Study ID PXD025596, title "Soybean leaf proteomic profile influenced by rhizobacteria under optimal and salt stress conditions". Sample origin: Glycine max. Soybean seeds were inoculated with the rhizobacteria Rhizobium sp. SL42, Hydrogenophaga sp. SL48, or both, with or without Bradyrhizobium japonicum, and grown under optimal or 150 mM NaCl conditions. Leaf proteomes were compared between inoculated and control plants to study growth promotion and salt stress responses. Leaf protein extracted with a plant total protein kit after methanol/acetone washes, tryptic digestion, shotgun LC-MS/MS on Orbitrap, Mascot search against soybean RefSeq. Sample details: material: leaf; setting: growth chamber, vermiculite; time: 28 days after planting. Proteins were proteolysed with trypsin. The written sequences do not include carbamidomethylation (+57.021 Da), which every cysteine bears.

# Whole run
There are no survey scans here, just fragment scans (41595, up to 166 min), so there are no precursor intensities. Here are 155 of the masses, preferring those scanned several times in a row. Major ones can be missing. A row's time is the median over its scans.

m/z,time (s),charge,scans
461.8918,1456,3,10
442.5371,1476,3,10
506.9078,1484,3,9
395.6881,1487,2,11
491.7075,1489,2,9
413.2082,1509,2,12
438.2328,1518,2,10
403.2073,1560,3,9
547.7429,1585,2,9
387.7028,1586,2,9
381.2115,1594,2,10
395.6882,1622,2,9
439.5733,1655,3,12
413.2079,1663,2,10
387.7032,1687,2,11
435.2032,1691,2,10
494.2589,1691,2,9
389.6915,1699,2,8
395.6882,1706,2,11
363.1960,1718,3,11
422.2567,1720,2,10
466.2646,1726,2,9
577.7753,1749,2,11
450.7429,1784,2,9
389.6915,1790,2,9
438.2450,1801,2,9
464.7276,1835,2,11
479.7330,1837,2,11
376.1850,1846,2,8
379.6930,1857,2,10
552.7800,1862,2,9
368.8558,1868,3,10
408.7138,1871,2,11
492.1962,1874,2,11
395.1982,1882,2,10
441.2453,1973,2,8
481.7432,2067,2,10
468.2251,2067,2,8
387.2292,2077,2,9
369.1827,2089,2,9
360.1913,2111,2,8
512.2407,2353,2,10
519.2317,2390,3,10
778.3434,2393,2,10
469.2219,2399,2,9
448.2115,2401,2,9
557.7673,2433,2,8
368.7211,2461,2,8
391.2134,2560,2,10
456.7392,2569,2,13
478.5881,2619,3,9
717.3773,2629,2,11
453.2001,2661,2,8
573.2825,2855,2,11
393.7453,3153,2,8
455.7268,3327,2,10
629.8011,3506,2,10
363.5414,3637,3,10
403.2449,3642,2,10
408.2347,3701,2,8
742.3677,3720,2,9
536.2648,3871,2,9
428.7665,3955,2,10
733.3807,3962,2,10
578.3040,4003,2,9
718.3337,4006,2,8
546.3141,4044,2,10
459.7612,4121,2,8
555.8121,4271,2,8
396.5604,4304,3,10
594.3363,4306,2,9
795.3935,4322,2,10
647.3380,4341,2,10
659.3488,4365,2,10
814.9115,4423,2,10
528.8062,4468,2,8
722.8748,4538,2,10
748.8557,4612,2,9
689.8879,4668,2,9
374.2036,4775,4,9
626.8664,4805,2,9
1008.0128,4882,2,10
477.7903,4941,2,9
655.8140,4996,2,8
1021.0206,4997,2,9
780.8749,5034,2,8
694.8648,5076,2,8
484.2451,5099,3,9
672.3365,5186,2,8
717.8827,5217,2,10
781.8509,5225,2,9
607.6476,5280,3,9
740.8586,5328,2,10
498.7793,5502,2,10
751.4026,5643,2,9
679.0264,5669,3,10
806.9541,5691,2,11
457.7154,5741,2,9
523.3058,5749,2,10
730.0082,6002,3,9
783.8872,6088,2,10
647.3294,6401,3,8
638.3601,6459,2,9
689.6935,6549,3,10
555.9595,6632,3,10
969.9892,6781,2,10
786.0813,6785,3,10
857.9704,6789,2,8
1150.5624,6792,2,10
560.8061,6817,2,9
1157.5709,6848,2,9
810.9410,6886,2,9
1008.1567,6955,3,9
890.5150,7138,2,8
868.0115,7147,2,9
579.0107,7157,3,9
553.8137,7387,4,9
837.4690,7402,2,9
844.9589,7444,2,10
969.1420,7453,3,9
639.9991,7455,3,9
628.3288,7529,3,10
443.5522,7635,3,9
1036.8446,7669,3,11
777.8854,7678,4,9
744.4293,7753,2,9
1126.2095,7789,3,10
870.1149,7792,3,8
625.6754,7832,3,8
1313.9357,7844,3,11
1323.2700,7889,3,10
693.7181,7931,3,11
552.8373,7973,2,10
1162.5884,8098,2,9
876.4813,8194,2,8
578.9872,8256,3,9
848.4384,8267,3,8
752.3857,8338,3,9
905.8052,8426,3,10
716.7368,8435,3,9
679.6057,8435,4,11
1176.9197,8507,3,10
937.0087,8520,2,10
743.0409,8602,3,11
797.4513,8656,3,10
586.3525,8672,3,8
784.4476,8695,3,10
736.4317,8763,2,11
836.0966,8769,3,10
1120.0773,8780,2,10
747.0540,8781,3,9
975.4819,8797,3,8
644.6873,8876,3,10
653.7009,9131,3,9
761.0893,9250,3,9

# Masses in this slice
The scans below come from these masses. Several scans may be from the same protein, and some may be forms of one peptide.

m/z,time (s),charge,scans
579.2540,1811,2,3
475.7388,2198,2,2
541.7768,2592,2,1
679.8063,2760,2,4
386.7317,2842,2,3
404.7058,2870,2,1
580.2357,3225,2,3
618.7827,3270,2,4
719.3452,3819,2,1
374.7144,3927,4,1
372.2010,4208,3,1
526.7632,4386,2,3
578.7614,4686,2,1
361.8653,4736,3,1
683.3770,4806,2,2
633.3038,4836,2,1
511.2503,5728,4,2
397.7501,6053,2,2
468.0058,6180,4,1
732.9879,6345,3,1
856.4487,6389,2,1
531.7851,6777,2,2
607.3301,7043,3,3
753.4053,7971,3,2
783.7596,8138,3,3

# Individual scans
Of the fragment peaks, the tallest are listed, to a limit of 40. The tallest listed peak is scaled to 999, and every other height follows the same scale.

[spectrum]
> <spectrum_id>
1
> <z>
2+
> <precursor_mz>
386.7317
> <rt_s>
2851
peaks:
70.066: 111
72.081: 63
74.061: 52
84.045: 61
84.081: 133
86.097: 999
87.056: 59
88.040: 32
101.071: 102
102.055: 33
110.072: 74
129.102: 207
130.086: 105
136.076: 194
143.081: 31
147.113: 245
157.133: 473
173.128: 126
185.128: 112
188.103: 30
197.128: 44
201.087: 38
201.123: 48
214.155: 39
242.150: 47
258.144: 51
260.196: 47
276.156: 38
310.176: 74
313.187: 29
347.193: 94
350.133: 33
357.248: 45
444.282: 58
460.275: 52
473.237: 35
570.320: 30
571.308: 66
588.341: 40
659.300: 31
Rank 1: ALQIAEK
Confidence: 80%
Annotated peaks:
84.045	imm E-H2O
84.081	imm K-NH3
86.097	imm L/I
101.071	imm Q
102.055	imm E
129.102	y1-H2O+
130.086	y1-NH3+
147.113	y1+
157.133	a2+
185.128	b2+
201.087	internal AE
214.155	internal LQ-CO
242.150	internal LQ
258.144	y2-H2O+
276.156	y2+
313.187	b3+
347.193	y3+
460.275	y4+
570.320	y5-H2O+
571.308	y5-NH3+
588.341	y5+

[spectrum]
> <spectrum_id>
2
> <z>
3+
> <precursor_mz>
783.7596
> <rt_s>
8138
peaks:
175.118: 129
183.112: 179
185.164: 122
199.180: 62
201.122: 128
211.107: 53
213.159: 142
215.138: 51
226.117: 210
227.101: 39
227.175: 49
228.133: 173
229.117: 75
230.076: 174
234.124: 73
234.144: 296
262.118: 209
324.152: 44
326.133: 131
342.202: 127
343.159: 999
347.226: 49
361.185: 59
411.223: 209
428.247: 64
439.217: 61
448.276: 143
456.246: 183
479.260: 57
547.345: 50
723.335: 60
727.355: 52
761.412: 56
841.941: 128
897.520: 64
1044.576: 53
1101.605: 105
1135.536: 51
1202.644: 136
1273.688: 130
Rank 1: LNDILVFNFATGFHNVVTLSK
Confidence: 99%
Protein: Phytocyanin domain-containing protein (GLYMA_17G113100, I1MU74)
Annotated peaks:
183.112	internal VT-H2O
185.164	internal LV-CO
199.180	internal IL-CO
201.122	internal VT
211.107	b2-NH3+
213.159	internal LV
215.138	internal TL
227.175	internal IL
228.133	b2+
229.117	internal DI
230.076	internal ND
234.124	internal FN-CO
234.144	y2+
262.118	internal FN
326.133	b3-NH3+
342.202	internal DIL
343.159	b3+
347.226	y3+
361.185	internal VFN
428.247	a4+
439.217	b4-NH3+
448.276	y4+
456.246	b4+
547.345	y5+
897.520	y8+
1044.576	y9+
1101.605	y10+
1202.644	y11+
1273.688	y12+

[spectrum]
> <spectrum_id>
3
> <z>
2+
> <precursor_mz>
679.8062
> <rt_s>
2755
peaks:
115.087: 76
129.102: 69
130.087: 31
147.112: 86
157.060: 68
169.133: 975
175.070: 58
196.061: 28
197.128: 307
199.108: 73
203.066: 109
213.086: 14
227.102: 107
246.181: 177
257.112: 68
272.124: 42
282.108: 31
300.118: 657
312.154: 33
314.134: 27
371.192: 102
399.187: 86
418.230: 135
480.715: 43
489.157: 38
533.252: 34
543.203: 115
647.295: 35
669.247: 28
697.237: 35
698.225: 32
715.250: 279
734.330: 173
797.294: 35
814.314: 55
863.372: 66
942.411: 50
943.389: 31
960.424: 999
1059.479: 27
Rank 1: SDPVPESNDGDVK
Confidence: 99%
Protein: Protein disulfide-isomerase (LOC100804924, I1M4K9)
Annotated peaks:
129.102	y1-H2O+
130.087	y1-NH3+
147.112	y1+
169.133	internal PV-CO
175.070	a2+
197.128	internal PV
199.108	internal PE-CO
203.066	b2+
213.086	internal DP
227.102	internal PE
246.181	y2+
272.124	a3+
282.108	b3-H2O+
300.118	b3+
312.154	internal DPV
314.134	internal PES
371.192	a4+
399.187	b4+
418.230	y4+
480.715	y9++
533.252	y5+
543.203	internal PESND
647.295	y6+
734.330	y7+
863.372	y8+
942.411	y9-H2O+
960.424	y9+

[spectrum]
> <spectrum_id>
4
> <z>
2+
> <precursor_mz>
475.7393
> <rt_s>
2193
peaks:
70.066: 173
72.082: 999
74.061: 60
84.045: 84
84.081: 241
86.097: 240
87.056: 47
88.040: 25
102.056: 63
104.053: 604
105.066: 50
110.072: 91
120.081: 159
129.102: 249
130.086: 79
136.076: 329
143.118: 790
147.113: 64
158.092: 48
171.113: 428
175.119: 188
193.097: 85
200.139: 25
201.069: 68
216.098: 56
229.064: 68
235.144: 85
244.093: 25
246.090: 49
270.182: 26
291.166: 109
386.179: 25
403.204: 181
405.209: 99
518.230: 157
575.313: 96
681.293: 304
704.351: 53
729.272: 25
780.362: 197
Rank 1: AVVYDNNR
Confidence: 99%
Protein: starch synthase (LOC100801729, I1M0Z8)
Annotated peaks:
72.082	imm V
87.056	imm N
88.040	imm D
136.076	imm Y
143.118	a2+
158.092	y1-NH3+
171.113	b2+
175.119	y1+
270.182	b3+
386.179	y3-NH3+
403.204	y3+
518.230	y4+
681.293	y5+
780.362	y6+
Likely interfering peptide: MNEGLNSGK, 2+, precursor 475.22. Ions: y1+ 147.113, b2+ 246.090, y3+ 291.166, y4+ 405.209, y6+ 575.313, y7+ 704.351

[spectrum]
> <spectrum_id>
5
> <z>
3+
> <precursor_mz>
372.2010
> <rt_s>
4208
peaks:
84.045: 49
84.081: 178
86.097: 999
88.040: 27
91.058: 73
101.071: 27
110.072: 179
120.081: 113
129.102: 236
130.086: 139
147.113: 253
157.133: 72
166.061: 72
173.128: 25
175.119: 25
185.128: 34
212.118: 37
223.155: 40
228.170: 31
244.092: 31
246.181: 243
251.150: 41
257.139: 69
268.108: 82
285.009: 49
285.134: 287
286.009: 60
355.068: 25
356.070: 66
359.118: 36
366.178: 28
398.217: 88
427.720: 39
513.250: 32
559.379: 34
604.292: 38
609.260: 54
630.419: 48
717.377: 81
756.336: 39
Rank 1: LFHIDQDVK
Confidence: 99%
Protein: Protein disulfide-isomerase (LOC100804924, I1M4K9)
Annotated peaks:
84.045	imm Q-NH3
84.081	imm K-NH3
86.097	imm L/I
88.040	imm D
101.071	imm Q
110.072	imm H
120.081	imm F
129.102	y1-H2O+
130.086	y1-NH3+
147.113	y1+
223.155	internal HI-CO
228.170	y2-H2O+
244.092	internal DQ
246.181	y2+
251.150	internal HI
257.139	internal FH-CO
285.134	internal FH
359.118	internal DQD
366.178	internal HID
398.217	b3+
427.720	y7++
604.292	y5+
717.377	y6+

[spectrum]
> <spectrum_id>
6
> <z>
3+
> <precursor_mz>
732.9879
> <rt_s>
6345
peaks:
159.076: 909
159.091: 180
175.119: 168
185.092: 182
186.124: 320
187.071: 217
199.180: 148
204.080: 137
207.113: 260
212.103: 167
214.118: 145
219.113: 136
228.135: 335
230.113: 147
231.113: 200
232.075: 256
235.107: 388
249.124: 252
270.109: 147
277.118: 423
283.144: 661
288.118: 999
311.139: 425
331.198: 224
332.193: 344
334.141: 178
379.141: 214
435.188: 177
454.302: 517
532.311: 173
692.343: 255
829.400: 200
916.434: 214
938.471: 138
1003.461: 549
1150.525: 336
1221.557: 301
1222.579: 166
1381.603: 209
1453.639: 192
Rank 1: TGEFYFACAFSSHCSLGQK
Confidence: 99%
Protein: Phytocyanin domain-containing protein (GLYMA_17G113100, I1MU74)
Annotated peaks:
159.076	b2+
187.071	internal GE
204.080	internal AC-CO
207.113	internal FS-CO
219.113	internal FA
232.075	internal AC
235.107	internal FS
249.124	internal EF-CO
270.109	b3-H2O+
277.118	internal EF
283.144	internal FY-CO
288.118	b3+
311.139	internal FY
332.193	y3+
334.141	internal GEF
379.141	internal FAC
435.188	b4+
532.311	y5+
692.343	y6+
829.400	y7+
916.434	y8+
1003.461	y9+
1150.525	y10+
1221.557	y11+
1381.603	y12+

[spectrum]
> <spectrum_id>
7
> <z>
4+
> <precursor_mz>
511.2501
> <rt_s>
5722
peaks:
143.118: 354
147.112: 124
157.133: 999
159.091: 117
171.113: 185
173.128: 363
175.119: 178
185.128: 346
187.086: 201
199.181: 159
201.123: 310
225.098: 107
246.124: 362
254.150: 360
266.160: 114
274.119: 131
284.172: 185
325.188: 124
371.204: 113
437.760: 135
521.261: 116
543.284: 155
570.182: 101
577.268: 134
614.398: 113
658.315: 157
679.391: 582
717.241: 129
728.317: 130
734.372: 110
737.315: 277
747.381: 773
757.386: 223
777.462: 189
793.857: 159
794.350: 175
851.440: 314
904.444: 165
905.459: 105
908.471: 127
Rank 1: AIASLLSDDDHFVDATSHK
Confidence: 99%
Protein: Uncharacterized protein (LOC100801846, I1N0P8)
Annotated peaks:
147.112	y1+
157.133	a2+
185.128	b2+
266.160	y2-H2O+
284.172	y2+
325.188	b4-H2O+
371.204	y3+
521.261	y9++
543.284	y5+
658.315	y6+
728.317	y13-H2O++
737.315	y13++
757.386	y7+
793.857	y14++
904.444	y8+

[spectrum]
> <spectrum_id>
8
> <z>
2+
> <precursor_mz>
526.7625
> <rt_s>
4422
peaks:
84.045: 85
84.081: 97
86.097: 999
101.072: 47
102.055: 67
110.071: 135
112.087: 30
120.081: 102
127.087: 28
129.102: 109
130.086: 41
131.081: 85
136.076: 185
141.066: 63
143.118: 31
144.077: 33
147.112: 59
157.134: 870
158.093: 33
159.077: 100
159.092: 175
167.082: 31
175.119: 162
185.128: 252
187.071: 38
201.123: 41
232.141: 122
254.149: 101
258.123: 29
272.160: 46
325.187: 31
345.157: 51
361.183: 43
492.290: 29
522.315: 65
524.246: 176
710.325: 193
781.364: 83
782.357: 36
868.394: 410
Rank 1: AISAWYEGR
Confidence: 99%
Protein: starch synthase (LOC100801729, I1M0Z8)
Annotated peaks:
84.045	imm E-H2O
86.097	imm L/I
102.055	imm E
112.087	imm R-NH3
131.081	internal SA-CO
136.076	imm Y
141.066	internal SA-H2O
157.134	a2+
158.093	y1-NH3+
159.077	internal SA
159.092	imm W
175.119	y1+
185.128	b2+
187.071	internal EG
201.123	internal IS
232.141	y2+
254.149	b3-H2O+
258.123	internal AW
272.160	b3+
325.187	b4-H2O+
345.157	internal SAW
361.183	y3+
524.246	y4+
710.325	y5+
781.364	y6+
868.394	y7+

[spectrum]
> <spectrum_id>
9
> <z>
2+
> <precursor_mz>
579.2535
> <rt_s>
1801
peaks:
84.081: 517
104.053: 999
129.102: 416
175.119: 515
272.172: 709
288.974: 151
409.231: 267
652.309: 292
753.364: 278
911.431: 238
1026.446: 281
Rank 1: MDGTTNEHPR
Confidence: 99%
Protein: Protein disulfide-isomerase (LOC100804924, I1M4K9)
Annotated peaks:
104.053	imm M
175.119	y1+
272.172	y2+
409.231	y3+
652.309	y5+
753.364	y6+
911.431	y8+

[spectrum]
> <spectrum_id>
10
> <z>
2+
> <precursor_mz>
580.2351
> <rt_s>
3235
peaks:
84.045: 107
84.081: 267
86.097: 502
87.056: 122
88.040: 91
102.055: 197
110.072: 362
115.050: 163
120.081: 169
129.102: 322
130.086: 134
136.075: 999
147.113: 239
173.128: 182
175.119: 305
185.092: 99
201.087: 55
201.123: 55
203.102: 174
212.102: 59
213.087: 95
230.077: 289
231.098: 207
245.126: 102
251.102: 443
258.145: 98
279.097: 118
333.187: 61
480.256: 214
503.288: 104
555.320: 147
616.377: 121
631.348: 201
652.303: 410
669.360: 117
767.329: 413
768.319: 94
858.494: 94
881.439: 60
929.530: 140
Rank 1: GGDYDGDFASR
Confidence: 99%
Protein: RRM domain-containing protein (C6SXA0)
Annotated peaks:
87.056	a2+
88.040	imm D
115.050	b2+
120.081	imm F
136.075	imm Y
175.119	y1+
230.077	b3+
245.126	y2-NH3+
333.187	y3+
480.256	y4+
652.303	y6+
767.329	y7+

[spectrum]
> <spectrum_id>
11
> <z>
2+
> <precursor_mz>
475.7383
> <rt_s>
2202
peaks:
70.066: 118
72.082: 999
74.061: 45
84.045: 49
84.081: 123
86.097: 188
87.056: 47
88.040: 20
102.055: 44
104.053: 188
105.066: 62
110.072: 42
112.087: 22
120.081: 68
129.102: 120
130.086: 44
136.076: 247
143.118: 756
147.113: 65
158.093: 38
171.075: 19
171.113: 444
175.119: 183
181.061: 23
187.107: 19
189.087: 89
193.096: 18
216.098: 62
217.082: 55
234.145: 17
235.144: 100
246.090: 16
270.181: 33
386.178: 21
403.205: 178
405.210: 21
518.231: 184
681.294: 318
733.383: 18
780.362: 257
The same precursor as scan 4 and at about the same time. Recurring here: that scan's b2+, b3+, y1+, y3+, y4+, y5+ and y6+.
Rank 1: AVVYDNNR
Confidence: 99%
Protein: starch synthase (LOC100801729, I1M0Z8)
Annotated peaks:
72.082	imm V
87.056	imm N
88.040	imm D
112.087	imm R-NH3
136.076	imm Y
143.118	a2+
158.093	y1-NH3+
171.113	b2+
175.119	y1+
270.181	b3+
386.178	y3-NH3+
403.205	y3+
518.231	y4+
681.294	y5+
780.362	y6+

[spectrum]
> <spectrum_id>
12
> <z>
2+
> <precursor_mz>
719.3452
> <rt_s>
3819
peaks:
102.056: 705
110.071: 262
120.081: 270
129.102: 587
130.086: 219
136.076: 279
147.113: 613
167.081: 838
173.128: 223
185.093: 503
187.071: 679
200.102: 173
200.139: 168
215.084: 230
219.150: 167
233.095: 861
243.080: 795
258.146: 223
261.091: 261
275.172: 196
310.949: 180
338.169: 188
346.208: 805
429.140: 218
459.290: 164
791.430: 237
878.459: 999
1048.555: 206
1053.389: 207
Rank 1: EMEGLSSSSAIAQK
Confidence: 99%
Protein: MPN domain-containing protein (LOC100817371, I1K935)
Annotated peaks:
102.056	a1+
129.102	y1-H2O+
130.086	y1-NH3+
147.113	y1+
187.071	internal EG
200.102	internal AQ
233.095	a2+
243.080	b2-H2O+
258.146	y2-NH3+
261.091	b2+
275.172	y2+
346.208	y3+
429.140	b4-H2O+
459.290	y4+
791.430	y8+
878.459	y9+
1048.555	y11+

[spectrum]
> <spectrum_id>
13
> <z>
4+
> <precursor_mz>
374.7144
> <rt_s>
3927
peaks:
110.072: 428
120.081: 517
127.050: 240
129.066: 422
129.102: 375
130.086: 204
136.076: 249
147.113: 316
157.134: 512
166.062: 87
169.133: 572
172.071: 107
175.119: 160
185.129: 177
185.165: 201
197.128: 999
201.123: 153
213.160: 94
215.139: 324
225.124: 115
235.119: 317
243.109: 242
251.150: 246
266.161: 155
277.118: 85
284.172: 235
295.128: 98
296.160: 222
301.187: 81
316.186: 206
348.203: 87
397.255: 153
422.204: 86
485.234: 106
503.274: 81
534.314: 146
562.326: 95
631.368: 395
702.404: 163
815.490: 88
Rank 1: EIAGNPVIAPHLHK
Confidence: 99%
Protein: starch synthase (LOC100801729, I1M0Z8)
Annotated peaks:
110.072	imm H
129.102	y1-H2O+
130.086	y1-NH3+
147.113	y1+
215.139	a2+
225.124	b2-H2O+
243.109	internal AGN
266.161	y2-H2O+
284.172	y2+
296.160	b3-H2O+
316.186	y5++
348.203	internal PHL
397.255	y3+
485.234	b5+
534.314	y4+
631.368	y5+
702.404	y6+
815.490	y7+

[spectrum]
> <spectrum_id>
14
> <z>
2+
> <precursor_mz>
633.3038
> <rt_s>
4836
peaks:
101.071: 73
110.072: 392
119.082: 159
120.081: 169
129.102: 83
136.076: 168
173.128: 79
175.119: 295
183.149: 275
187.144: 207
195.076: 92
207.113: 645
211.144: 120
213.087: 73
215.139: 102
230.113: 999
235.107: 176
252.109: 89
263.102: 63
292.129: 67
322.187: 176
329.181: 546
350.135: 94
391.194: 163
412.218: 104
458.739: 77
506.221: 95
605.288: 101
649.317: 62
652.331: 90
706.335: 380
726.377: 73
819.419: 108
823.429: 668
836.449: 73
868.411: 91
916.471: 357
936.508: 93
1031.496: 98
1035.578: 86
Rank 1: SFDPITVDTDR
Confidence: 99%
Protein: Protein disulfide-isomerase (LOC100804924, I1M4K9)
Annotated peaks:
120.081	imm F
175.119	y1+
207.113	a2+
235.107	b2+
350.135	b3+
391.194	y3+
458.739	y8++
506.221	y4+
605.288	y5+
706.335	y6+
819.419	y7+
916.471	y8+
1031.496	y9+
Likely interfering peptide: TQVIPPLPEDR, 2+, precursor 632.85. Ions: b2+ 230.113, b3+ 329.181, y6+ 726.377, y7+ 823.429, y8+ 936.508, y9+ 1035.578

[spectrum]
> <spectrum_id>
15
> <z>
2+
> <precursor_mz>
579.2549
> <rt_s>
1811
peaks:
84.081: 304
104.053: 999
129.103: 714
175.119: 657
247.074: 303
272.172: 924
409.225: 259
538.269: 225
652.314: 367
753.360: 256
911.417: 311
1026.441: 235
The same precursor as scan 9 and at about the same time. The peaks in common include that scan's y1+, y2+, y3+, y5+, y6+ and y8+.
Rank 1: MDGTTNEHPR
Confidence: 99%
Protein: Protein disulfide-isomerase (LOC100804924, I1M4K9)
Annotated peaks:
104.053	imm M
175.119	y1+
247.074	b2+
272.172	y2+
409.225	y3+
538.269	y4+
652.314	y5+
753.360	y6+
911.417	y8+
1026.441	y9+

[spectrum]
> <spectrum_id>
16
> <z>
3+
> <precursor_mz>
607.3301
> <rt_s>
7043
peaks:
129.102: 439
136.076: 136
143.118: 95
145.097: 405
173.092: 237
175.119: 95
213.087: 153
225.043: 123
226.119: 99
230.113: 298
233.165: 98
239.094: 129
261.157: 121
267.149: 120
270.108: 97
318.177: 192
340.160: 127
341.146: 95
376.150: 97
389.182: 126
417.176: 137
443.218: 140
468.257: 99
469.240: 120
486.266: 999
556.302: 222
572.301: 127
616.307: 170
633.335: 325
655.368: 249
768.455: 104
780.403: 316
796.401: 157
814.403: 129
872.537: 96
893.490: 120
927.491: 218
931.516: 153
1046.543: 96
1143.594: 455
Rank 1: AKPDGFPTLLFFPAGNK
Confidence: 99%
Protein: Protein disulfide-isomerase (LOC100804924, I1M4K9)
Annotated peaks:
129.102	y1-H2O+
226.119	b5-H2O++
261.157	y2+
270.108	internal PDG
318.177	y3+
340.160	internal PAGN
417.176	internal PDGF
469.240	b5+
486.266	y5+
616.307	b6+
633.335	y6+
780.403	y7+
796.401	b8-H2O+
814.403	b8+
893.490	y8+
927.491	b9+

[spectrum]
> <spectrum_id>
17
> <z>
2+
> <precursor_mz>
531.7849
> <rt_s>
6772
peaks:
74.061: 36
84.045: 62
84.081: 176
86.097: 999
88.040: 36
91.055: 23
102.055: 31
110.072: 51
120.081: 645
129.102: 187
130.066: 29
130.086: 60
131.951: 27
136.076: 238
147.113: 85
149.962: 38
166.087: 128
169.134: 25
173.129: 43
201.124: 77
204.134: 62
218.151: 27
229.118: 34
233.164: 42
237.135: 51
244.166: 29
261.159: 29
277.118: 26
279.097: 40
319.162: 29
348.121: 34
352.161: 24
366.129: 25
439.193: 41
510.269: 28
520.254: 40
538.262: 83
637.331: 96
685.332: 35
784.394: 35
Rank 1: VHDSVVFIF
Confidence: 99%
Protein: V-type proton ATPase subunit (LOC100780773, I1L5Z7)
Annotated peaks:
86.097	imm L/I
88.040	imm D
110.072	imm H
120.081	imm F
166.087	y1+
237.135	b2+
261.159	y2-H2O+
352.161	b3+
439.193	b4+
510.269	a5+
520.254	b5-H2O+
538.262	b5+
637.331	b6+
784.394	b7+

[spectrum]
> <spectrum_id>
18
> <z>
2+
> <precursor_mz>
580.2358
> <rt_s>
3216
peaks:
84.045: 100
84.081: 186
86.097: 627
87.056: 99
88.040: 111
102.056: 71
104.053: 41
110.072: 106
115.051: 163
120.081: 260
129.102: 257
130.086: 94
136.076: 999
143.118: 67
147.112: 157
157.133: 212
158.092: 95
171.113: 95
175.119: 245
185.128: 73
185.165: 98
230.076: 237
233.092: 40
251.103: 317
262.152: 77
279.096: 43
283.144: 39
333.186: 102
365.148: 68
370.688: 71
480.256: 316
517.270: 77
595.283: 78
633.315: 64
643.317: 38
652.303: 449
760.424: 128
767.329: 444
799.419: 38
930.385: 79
The same precursor as scan 10 and at about the same time. The peaks in common include scan 10's b2+, b3+, y1+, y3+, y4+, y6+ and y7+.
Rank 1: GGDYDGDFASR
Confidence: 99%
Protein: RRM domain-containing protein (C6SXA0)
Annotated peaks:
87.056	a2+
88.040	imm D
115.051	b2+
120.081	imm F
136.076	imm Y
158.092	y1-NH3+
175.119	y1+
230.076	b3+
251.103	internal DY-CO
262.152	y2+
279.096	internal DY
333.186	y3+
480.256	y4+
595.283	y5+
652.303	y6+
767.329	y7+
930.385	y8+

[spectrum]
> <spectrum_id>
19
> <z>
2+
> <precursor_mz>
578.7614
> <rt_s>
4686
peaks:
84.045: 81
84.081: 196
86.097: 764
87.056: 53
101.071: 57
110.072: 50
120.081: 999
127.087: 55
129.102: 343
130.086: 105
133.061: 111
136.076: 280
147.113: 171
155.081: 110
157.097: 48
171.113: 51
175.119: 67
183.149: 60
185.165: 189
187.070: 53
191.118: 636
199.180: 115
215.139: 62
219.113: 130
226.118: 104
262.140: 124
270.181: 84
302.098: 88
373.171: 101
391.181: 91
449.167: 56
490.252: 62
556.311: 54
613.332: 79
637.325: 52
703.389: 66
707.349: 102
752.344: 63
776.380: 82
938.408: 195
Rank 1: AFGEDFVEDK
Confidence: 99%
Protein: Protein disulfide-isomerase (LOC100804924, I1M4K9)
Annotated peaks:
84.045	imm E-H2O
84.081	imm K-NH3
120.081	imm F
129.102	y1-H2O+
130.086	y1-NH3+
147.113	y1+
187.070	internal GE
191.118	a2+
219.113	b2+
262.140	y2+
302.098	internal GED
373.171	y3-H2O+
391.181	y3+
449.167	internal FGED
490.252	y4+
637.325	y5+
752.344	y6+
938.408	y8+

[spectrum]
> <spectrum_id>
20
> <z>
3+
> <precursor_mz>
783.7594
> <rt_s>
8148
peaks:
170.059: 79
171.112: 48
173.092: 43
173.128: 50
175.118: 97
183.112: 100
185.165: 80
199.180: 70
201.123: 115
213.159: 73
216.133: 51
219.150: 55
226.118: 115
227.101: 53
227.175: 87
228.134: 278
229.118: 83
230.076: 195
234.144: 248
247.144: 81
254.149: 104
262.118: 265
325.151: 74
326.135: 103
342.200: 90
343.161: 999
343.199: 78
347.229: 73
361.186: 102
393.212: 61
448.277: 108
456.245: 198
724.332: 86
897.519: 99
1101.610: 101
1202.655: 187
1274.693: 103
Same precursor as scan 2 and at about the same time. Recurring here: that scan's b3+, b4+, y2+, y3+, y4+, y8+, y10+ and y11+.
Rank 1: LNDILVFNFATGFHNVVTLSK
Confidence: 90%
Protein: Phytocyanin domain-containing protein (GLYMA_17G113100, I1MU74)
Annotated peaks:
173.092	internal AT
173.128	internal VT-CO
183.112	internal VT-H2O
185.165	internal LV-CO
199.180	internal IL-CO
201.123	internal VT
213.159	internal LV
216.133	y2-H2O+
219.150	internal VF-CO
227.175	internal IL
228.134	b2+
229.118	internal DI
230.076	internal ND
234.144	y2+
247.144	internal VF
262.118	internal FN
325.151	b3-H2O+
326.135	b3-NH3+
342.200	internal DIL
343.161	b3+
347.229	y3+
361.186	internal VFN
448.277	y4+
456.245	b4+
897.519	y8+
1101.610	y10+
1202.655	y11+

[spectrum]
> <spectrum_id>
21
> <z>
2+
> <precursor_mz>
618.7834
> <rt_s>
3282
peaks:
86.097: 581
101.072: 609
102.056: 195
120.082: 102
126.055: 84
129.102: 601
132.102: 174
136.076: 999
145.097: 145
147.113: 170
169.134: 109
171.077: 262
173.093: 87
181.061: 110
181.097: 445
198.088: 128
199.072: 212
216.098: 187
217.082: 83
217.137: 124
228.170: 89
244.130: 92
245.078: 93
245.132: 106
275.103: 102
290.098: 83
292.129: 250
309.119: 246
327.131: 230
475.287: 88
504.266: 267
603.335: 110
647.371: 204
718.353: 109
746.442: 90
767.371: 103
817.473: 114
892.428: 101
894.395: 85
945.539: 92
Rank 1: ESQSSDVKDEL
Confidence: 99%
Protein: Protein disulfide-isomerase (LOC100804924, I1M4K9)
Annotated peaks:
86.097	imm L/I
101.072	imm Q
102.056	a1+
132.102	y1+
199.072	b2-H2O+
217.082	b2+
290.098	internal SSD
327.131	b3-H2O+
504.266	y4+
603.335	y5+
892.428	y8+

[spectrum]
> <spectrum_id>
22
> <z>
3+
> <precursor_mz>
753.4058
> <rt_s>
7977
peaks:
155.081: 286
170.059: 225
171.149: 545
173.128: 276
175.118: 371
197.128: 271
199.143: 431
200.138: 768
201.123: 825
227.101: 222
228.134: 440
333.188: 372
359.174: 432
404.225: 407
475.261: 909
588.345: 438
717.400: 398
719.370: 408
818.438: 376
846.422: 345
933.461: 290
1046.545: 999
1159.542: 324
Rank 1: VVLGFLNSLVGPESEELAAASR
Confidence: 90%
Protein: Protein disulfide-isomerase (LOC100804924, I1M4K9)
Annotated peaks:
155.081	internal GP
171.149	a2+
173.128	internal SL-CO
175.118	y1+
199.143	b2+
201.123	internal SL
227.101	internal PE
333.188	y3+
404.225	y4+
475.261	y5+
588.345	y6+
846.422	y8+
933.461	y9+
1159.542	y11+
Likely interfering peptide: NLMVDLVSTLENR, 2+, precursor 752.40. Ions: b2+ 228.134, b3+ 359.174, y6+ 719.370, y7+ 818.438, y9+ 1046.545

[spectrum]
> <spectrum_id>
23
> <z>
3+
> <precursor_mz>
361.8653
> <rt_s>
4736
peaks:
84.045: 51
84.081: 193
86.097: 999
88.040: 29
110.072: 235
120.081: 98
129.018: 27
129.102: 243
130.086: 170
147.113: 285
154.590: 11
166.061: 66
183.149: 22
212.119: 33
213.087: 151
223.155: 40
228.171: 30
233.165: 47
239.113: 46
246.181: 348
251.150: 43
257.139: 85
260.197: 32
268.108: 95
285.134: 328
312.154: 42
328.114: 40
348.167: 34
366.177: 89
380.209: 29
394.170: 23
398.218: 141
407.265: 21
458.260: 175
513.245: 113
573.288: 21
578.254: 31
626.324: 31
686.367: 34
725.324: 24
Rank 1: LFHIDPDVK
Confidence: 85%
Protein: a variant or close relative of Protein disulfide-isomerase (LOC100804924, I1M4K9)
Annotated peaks:
84.081	imm K-NH3
86.097	imm L/I
88.040	imm D
110.072	imm H
120.081	imm F
129.102	y1-H2O+
130.086	y1-NH3+
147.113	y1+
213.087	internal DP
223.155	internal HI-CO
228.171	y2-H2O+
233.165	a2+
246.181	y2+
251.150	internal HI
257.139	internal FH-CO
285.134	internal FH
312.154	internal PDV
328.114	internal DPD
366.177	internal HID
380.209	b3-H2O+
398.218	b3+
458.260	y4+
513.245	internal FHID
573.288	y5+
626.324	b5+
686.367	y6+

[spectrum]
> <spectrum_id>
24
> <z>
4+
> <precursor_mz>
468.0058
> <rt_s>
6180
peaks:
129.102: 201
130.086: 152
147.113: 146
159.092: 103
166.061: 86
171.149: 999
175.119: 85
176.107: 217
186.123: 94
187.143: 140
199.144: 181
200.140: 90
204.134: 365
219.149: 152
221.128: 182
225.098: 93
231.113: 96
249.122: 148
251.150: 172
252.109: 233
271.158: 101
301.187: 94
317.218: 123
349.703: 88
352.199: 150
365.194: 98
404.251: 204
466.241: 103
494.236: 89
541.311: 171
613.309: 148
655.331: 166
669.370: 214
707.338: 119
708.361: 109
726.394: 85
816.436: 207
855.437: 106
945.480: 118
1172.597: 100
Rank 1: VVFTIHNLEFGAHSIGK
Confidence: 99%
Protein: starch synthase (LOC100801729, I1M0Z8)
Annotated peaks:
129.102	y1-H2O+
130.086	y1-NH3+
147.113	y1+
171.149	a2+
186.123	y2-H2O+
199.144	b2+
204.134	y2+
221.128	internal FT-CO
225.098	internal HS
231.113	internal FT-H2O
249.122	internal FT
251.150	internal IH
252.109	internal HN
271.158	y5++
317.218	y3+
352.199	internal TIH
365.194	internal IHN
404.251	y4+
466.241	internal TIHN
494.236	internal HNLE
541.311	y5+
655.331	y12++
669.370	y7+
816.436	y8+
945.480	y9+
1172.597	y11+

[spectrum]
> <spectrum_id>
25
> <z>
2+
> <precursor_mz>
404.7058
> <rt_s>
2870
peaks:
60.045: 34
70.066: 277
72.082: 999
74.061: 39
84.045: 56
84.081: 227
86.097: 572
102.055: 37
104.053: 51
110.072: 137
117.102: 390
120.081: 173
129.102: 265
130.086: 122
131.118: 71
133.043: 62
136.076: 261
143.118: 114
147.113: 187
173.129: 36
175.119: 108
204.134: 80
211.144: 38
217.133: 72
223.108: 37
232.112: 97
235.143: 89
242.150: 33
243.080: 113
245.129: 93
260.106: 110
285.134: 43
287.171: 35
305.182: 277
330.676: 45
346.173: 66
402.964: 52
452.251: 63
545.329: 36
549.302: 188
Rank 1: VCPFTGK
Confidence: 99%
Protein: Large ribosomal subunit protein bL28c (LOC100804320, K7LGP4)
Annotated peaks:
70.066	imm P
72.082	imm V
74.061	imm T
84.081	imm K-NH3
120.081	imm F
129.102	y1-H2O+
130.086	y1-NH3+
133.043	imm C(cam)
147.113	y1+
204.134	y2+
217.133	internal PF-CO
232.112	a2+
245.129	internal PF
260.106	b2+
287.171	y3-H2O+
305.182	y3+
346.173	internal PFT
452.251	y4+
549.302	y5+

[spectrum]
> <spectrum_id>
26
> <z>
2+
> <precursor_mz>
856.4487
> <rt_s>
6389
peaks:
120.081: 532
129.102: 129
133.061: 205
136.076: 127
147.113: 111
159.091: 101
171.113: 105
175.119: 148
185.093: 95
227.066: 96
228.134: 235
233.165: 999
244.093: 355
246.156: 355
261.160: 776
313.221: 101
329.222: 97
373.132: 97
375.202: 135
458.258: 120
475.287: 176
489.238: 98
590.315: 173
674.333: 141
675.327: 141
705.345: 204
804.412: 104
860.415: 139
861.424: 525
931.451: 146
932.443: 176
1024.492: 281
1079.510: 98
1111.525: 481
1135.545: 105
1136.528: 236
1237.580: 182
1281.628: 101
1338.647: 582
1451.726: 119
Rank 1: LFIGGLSYGVDDQSLK
Confidence: 99%
Protein: RRM domain-containing protein (C6SXA0)
Annotated peaks:
120.081	imm F
129.102	y1-H2O+
136.076	imm Y
147.113	y1+
171.113	internal IG
228.134	internal IGG
233.165	a2+
244.093	internal DQ
261.160	b2+
329.222	y3-H2O+
375.202	internal FIGG
458.258	y4-NH3+
475.287	y4+
590.315	y5+
705.345	y6+
804.412	y7+
861.424	y8+
1024.492	y9+
1111.525	y10+
1281.628	y12+
1338.647	y13+
1451.726	y14+

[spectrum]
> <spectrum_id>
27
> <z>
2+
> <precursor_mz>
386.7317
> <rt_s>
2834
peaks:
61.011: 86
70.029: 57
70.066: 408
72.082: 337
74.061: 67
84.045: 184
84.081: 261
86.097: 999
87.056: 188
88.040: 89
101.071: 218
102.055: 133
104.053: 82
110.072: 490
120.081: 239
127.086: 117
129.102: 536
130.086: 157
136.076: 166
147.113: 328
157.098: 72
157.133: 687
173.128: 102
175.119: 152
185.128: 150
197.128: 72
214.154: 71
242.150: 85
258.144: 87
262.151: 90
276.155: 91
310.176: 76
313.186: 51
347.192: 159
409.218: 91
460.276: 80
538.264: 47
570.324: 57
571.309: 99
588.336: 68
Rank 1: ALQIAEK
Confidence: 85%
Annotated peaks:
84.045	imm E-H2O
84.081	imm K-NH3
86.097	imm L/I
101.071	imm Q
102.055	imm E
129.102	y1-H2O+
130.086	y1-NH3+
147.113	y1+
157.133	a2+
185.128	b2+
214.154	internal LQ-CO
242.150	internal LQ
258.144	y2-H2O+
276.155	y2+
313.186	b3+
347.192	y3+
460.276	y4+
570.324	y5-H2O+
571.309	y5-NH3+
588.336	y5+

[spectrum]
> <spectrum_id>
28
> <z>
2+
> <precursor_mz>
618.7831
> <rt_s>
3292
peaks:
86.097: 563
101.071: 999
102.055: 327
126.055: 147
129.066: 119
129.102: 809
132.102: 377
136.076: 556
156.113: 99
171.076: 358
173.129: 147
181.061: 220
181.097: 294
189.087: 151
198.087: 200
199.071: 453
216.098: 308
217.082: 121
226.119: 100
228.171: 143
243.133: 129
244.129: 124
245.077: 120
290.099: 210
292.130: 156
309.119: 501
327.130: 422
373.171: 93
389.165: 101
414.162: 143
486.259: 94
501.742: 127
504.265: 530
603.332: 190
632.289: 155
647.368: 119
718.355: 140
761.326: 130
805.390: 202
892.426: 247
Same precursor as scan 21 and at about the same time. Shared peaks include scan 21's b2+, y1+, y4+, y5+ and y8+.
Rank 1: ESQSSDVKDEL
Confidence: 99%
Protein: Protein disulfide-isomerase (LOC100804924, I1M4K9)
Annotated peaks:
86.097	imm L/I
101.071	imm Q
102.055	a1+
132.102	y1+
189.087	a2+
198.087	internal SQ-H2O
199.071	b2-H2O+
216.098	internal SQ
217.082	b2+
228.171	internal VK
243.133	y2-H2O+
244.129	internal KD
245.077	internal DE
290.099	internal SSD
327.130	b3-H2O+
373.171	internal KDE
389.165	internal SSDV
414.162	b4-H2O+
486.259	y4-H2O+
501.742	y9-H2O++
504.265	y4+
603.332	y5+
718.355	y6+
805.390	y7+
892.426	y8+

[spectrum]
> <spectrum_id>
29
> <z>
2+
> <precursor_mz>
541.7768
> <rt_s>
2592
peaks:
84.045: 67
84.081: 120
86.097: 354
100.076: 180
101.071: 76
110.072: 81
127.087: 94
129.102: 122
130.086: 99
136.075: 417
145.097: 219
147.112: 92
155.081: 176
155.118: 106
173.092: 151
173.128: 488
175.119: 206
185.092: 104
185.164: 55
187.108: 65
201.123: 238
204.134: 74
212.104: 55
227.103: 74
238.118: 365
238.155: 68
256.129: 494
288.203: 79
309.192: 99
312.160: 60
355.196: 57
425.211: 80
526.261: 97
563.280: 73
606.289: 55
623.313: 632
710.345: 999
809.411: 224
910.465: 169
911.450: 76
Rank 1: ATTVSPTYSR
Confidence: 99%
Protein: starch synthase (LOC100801729, I1M0Z8)
Annotated peaks:
136.075	imm Y
145.097	a2+
155.081	b2-H2O+
173.092	b2+
173.128	internal TV-CO
175.119	y1+
185.092	internal SP
187.108	internal VS
201.123	internal TV
256.129	b3-H2O+
312.160	y5++
355.196	b4-H2O+
425.211	y3+
526.261	y4+
606.289	y5-NH3+
623.313	y5+
710.345	y6+
809.411	y7+
910.465	y8+

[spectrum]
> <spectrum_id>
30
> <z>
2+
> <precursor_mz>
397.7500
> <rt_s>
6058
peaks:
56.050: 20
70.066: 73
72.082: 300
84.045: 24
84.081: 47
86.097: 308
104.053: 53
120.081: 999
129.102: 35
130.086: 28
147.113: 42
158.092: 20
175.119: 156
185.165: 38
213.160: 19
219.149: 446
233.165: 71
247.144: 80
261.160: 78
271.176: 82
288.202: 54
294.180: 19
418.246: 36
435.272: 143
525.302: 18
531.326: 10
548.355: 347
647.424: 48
Rank 1: VHVVVNK
Confidence: 35%
Protein: RRM domain-containing protein (GLYMA_09G265100, A0A0R0IJC5), if the peptide is right
Annotated peaks:
72.082	imm V
84.081	imm K-NH3
129.102	y1-H2O+
130.086	y1-NH3+
147.113	y1+
261.160	y2+
271.176	y5-NH3++
435.272	b4+

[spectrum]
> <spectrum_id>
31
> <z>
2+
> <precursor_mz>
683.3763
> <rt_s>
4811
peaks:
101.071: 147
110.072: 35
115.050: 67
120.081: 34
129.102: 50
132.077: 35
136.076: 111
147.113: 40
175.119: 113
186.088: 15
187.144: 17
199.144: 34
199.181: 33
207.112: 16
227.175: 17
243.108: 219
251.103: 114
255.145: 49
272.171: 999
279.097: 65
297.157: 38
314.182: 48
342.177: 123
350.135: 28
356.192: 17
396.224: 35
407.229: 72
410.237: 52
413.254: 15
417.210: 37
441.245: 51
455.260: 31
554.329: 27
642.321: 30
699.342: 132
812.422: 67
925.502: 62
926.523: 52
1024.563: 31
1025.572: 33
Rank 1: GGQVVLLGSAPDPR
Confidence: 99%
Protein: starch synthase (LOC100801729, I1M0Z8)
Annotated peaks:
101.071	imm Q
115.050	b2+
175.119	y1+
186.088	internal GQ
199.144	internal VV
199.181	internal LL-CO
227.175	internal LL
243.108	b3+
255.145	y2-NH3+
272.171	y2+
314.182	a4+
342.177	b4+
413.254	a5+
441.245	b5+
554.329	b6+
642.321	y6+
699.342	y7+
812.422	y8+
925.502	y9+

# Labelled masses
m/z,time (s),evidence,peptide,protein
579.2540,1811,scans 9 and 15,MDGTTNEHPR,Protein disulfide-isomerase (I1M4K9)
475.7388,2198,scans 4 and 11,AVVYDNNR,starch synthase (I1M0Z8)
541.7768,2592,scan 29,ATTVSPTYSR,starch synthase (I1M0Z8)
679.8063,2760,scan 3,SDPVPESNDGDVK,Protein disulfide-isomerase (I1M4K9)
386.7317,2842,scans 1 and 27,ALQIAEK,-
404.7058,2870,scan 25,VCPFTGK,Large ribosomal subunit protein bL28c (K7LGP4)
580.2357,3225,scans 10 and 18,GGDYDGDFASR,RRM domain-containing protein (C6SXA0)
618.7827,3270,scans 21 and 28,ESQSSDVKDEL,Protein disulfide-isomerase (I1M4K9)
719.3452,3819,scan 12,EMEGLSSSSAIAQK,MPN domain-containing protein (I1K935)
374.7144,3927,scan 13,EIAGNPVIAPHLHK,starch synthase (I1M0Z8)
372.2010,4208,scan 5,LFHIDQDVK,Protein disulfide-isomerase (I1M4K9)
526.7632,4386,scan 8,AISAWYEGR,starch synthase (I1M0Z8)
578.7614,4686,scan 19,AFGEDFVEDK,Protein disulfide-isomerase (I1M4K9)
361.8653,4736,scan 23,LFHIDPDVK,a variant or close relative of Protein disulfide-isomerase (I1M4K9)
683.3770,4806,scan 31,GGQVVLLGSAPDPR,starch synthase (I1M0Z8)
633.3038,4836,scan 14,SFDPITVDTDR,Protein disulfide-isomerase (I1M4K9)
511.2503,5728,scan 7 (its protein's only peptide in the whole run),AIASLLSDDDHFVDATSHK,Uncharacterized protein (I1N0P8) (rests on one peptide)
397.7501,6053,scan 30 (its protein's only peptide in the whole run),VHVVVNK (only a guess),"RRM domain-containing protein (A0A0R0IJC5), if the peptide is right (rests on one peptide)"
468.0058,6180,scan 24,VVFTIHNLEFGAHSIGK,starch synthase (I1M0Z8)
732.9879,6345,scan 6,TGEFYFACAFSSHCSLGQK,Phytocyanin domain-containing protein (I1MU74)
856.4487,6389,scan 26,LFIGGLSYGVDDQSLK,RRM domain-containing protein (C6SXA0)
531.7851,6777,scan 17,VHDSVVFIF,V-type proton ATPase subunit (I1L5Z7)
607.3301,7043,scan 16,AKPDGFPTLLFFPAGNK,Protein disulfide-isomerase (I1M4K9)
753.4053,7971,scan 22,VVLGFLNSLVGPESEELAAASR,Protein disulfide-isomerase (I1M4K9)
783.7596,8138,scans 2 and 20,LNDILVFNFATGFHNVVTLSK,Phytocyanin domain-containing protein (I1MU74)

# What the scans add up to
- Scans 2, 6 and 20: 2 peptides of Phytocyanin domain-containing protein (GLYMA_17G113100, I1MU74). These scans cover residues 58-78 and 105-123 of its 169 residues.
- Scans 3, 5, 9, 14, 15, 16, 19, 21, 22, 23 and 28: 9 peptides of Protein disulfide-isomerase (LOC100804924, I1M4K9) or of its close relatives.
- Scans 4, 8, 11, 13, 24, 29 and 31: 6 peptides of starch synthase (LOC100801729, I1M0Z8). These scans cover residues 514-521, 852-868, 876-899, 980-993 and 1106-1114 of its 1149 residues.
- Scans 10, 18 and 26: 2 peptides of RRM domain-containing protein (C6SXA0). These scans cover residues 38-53 and 129-139 of its 143 residues.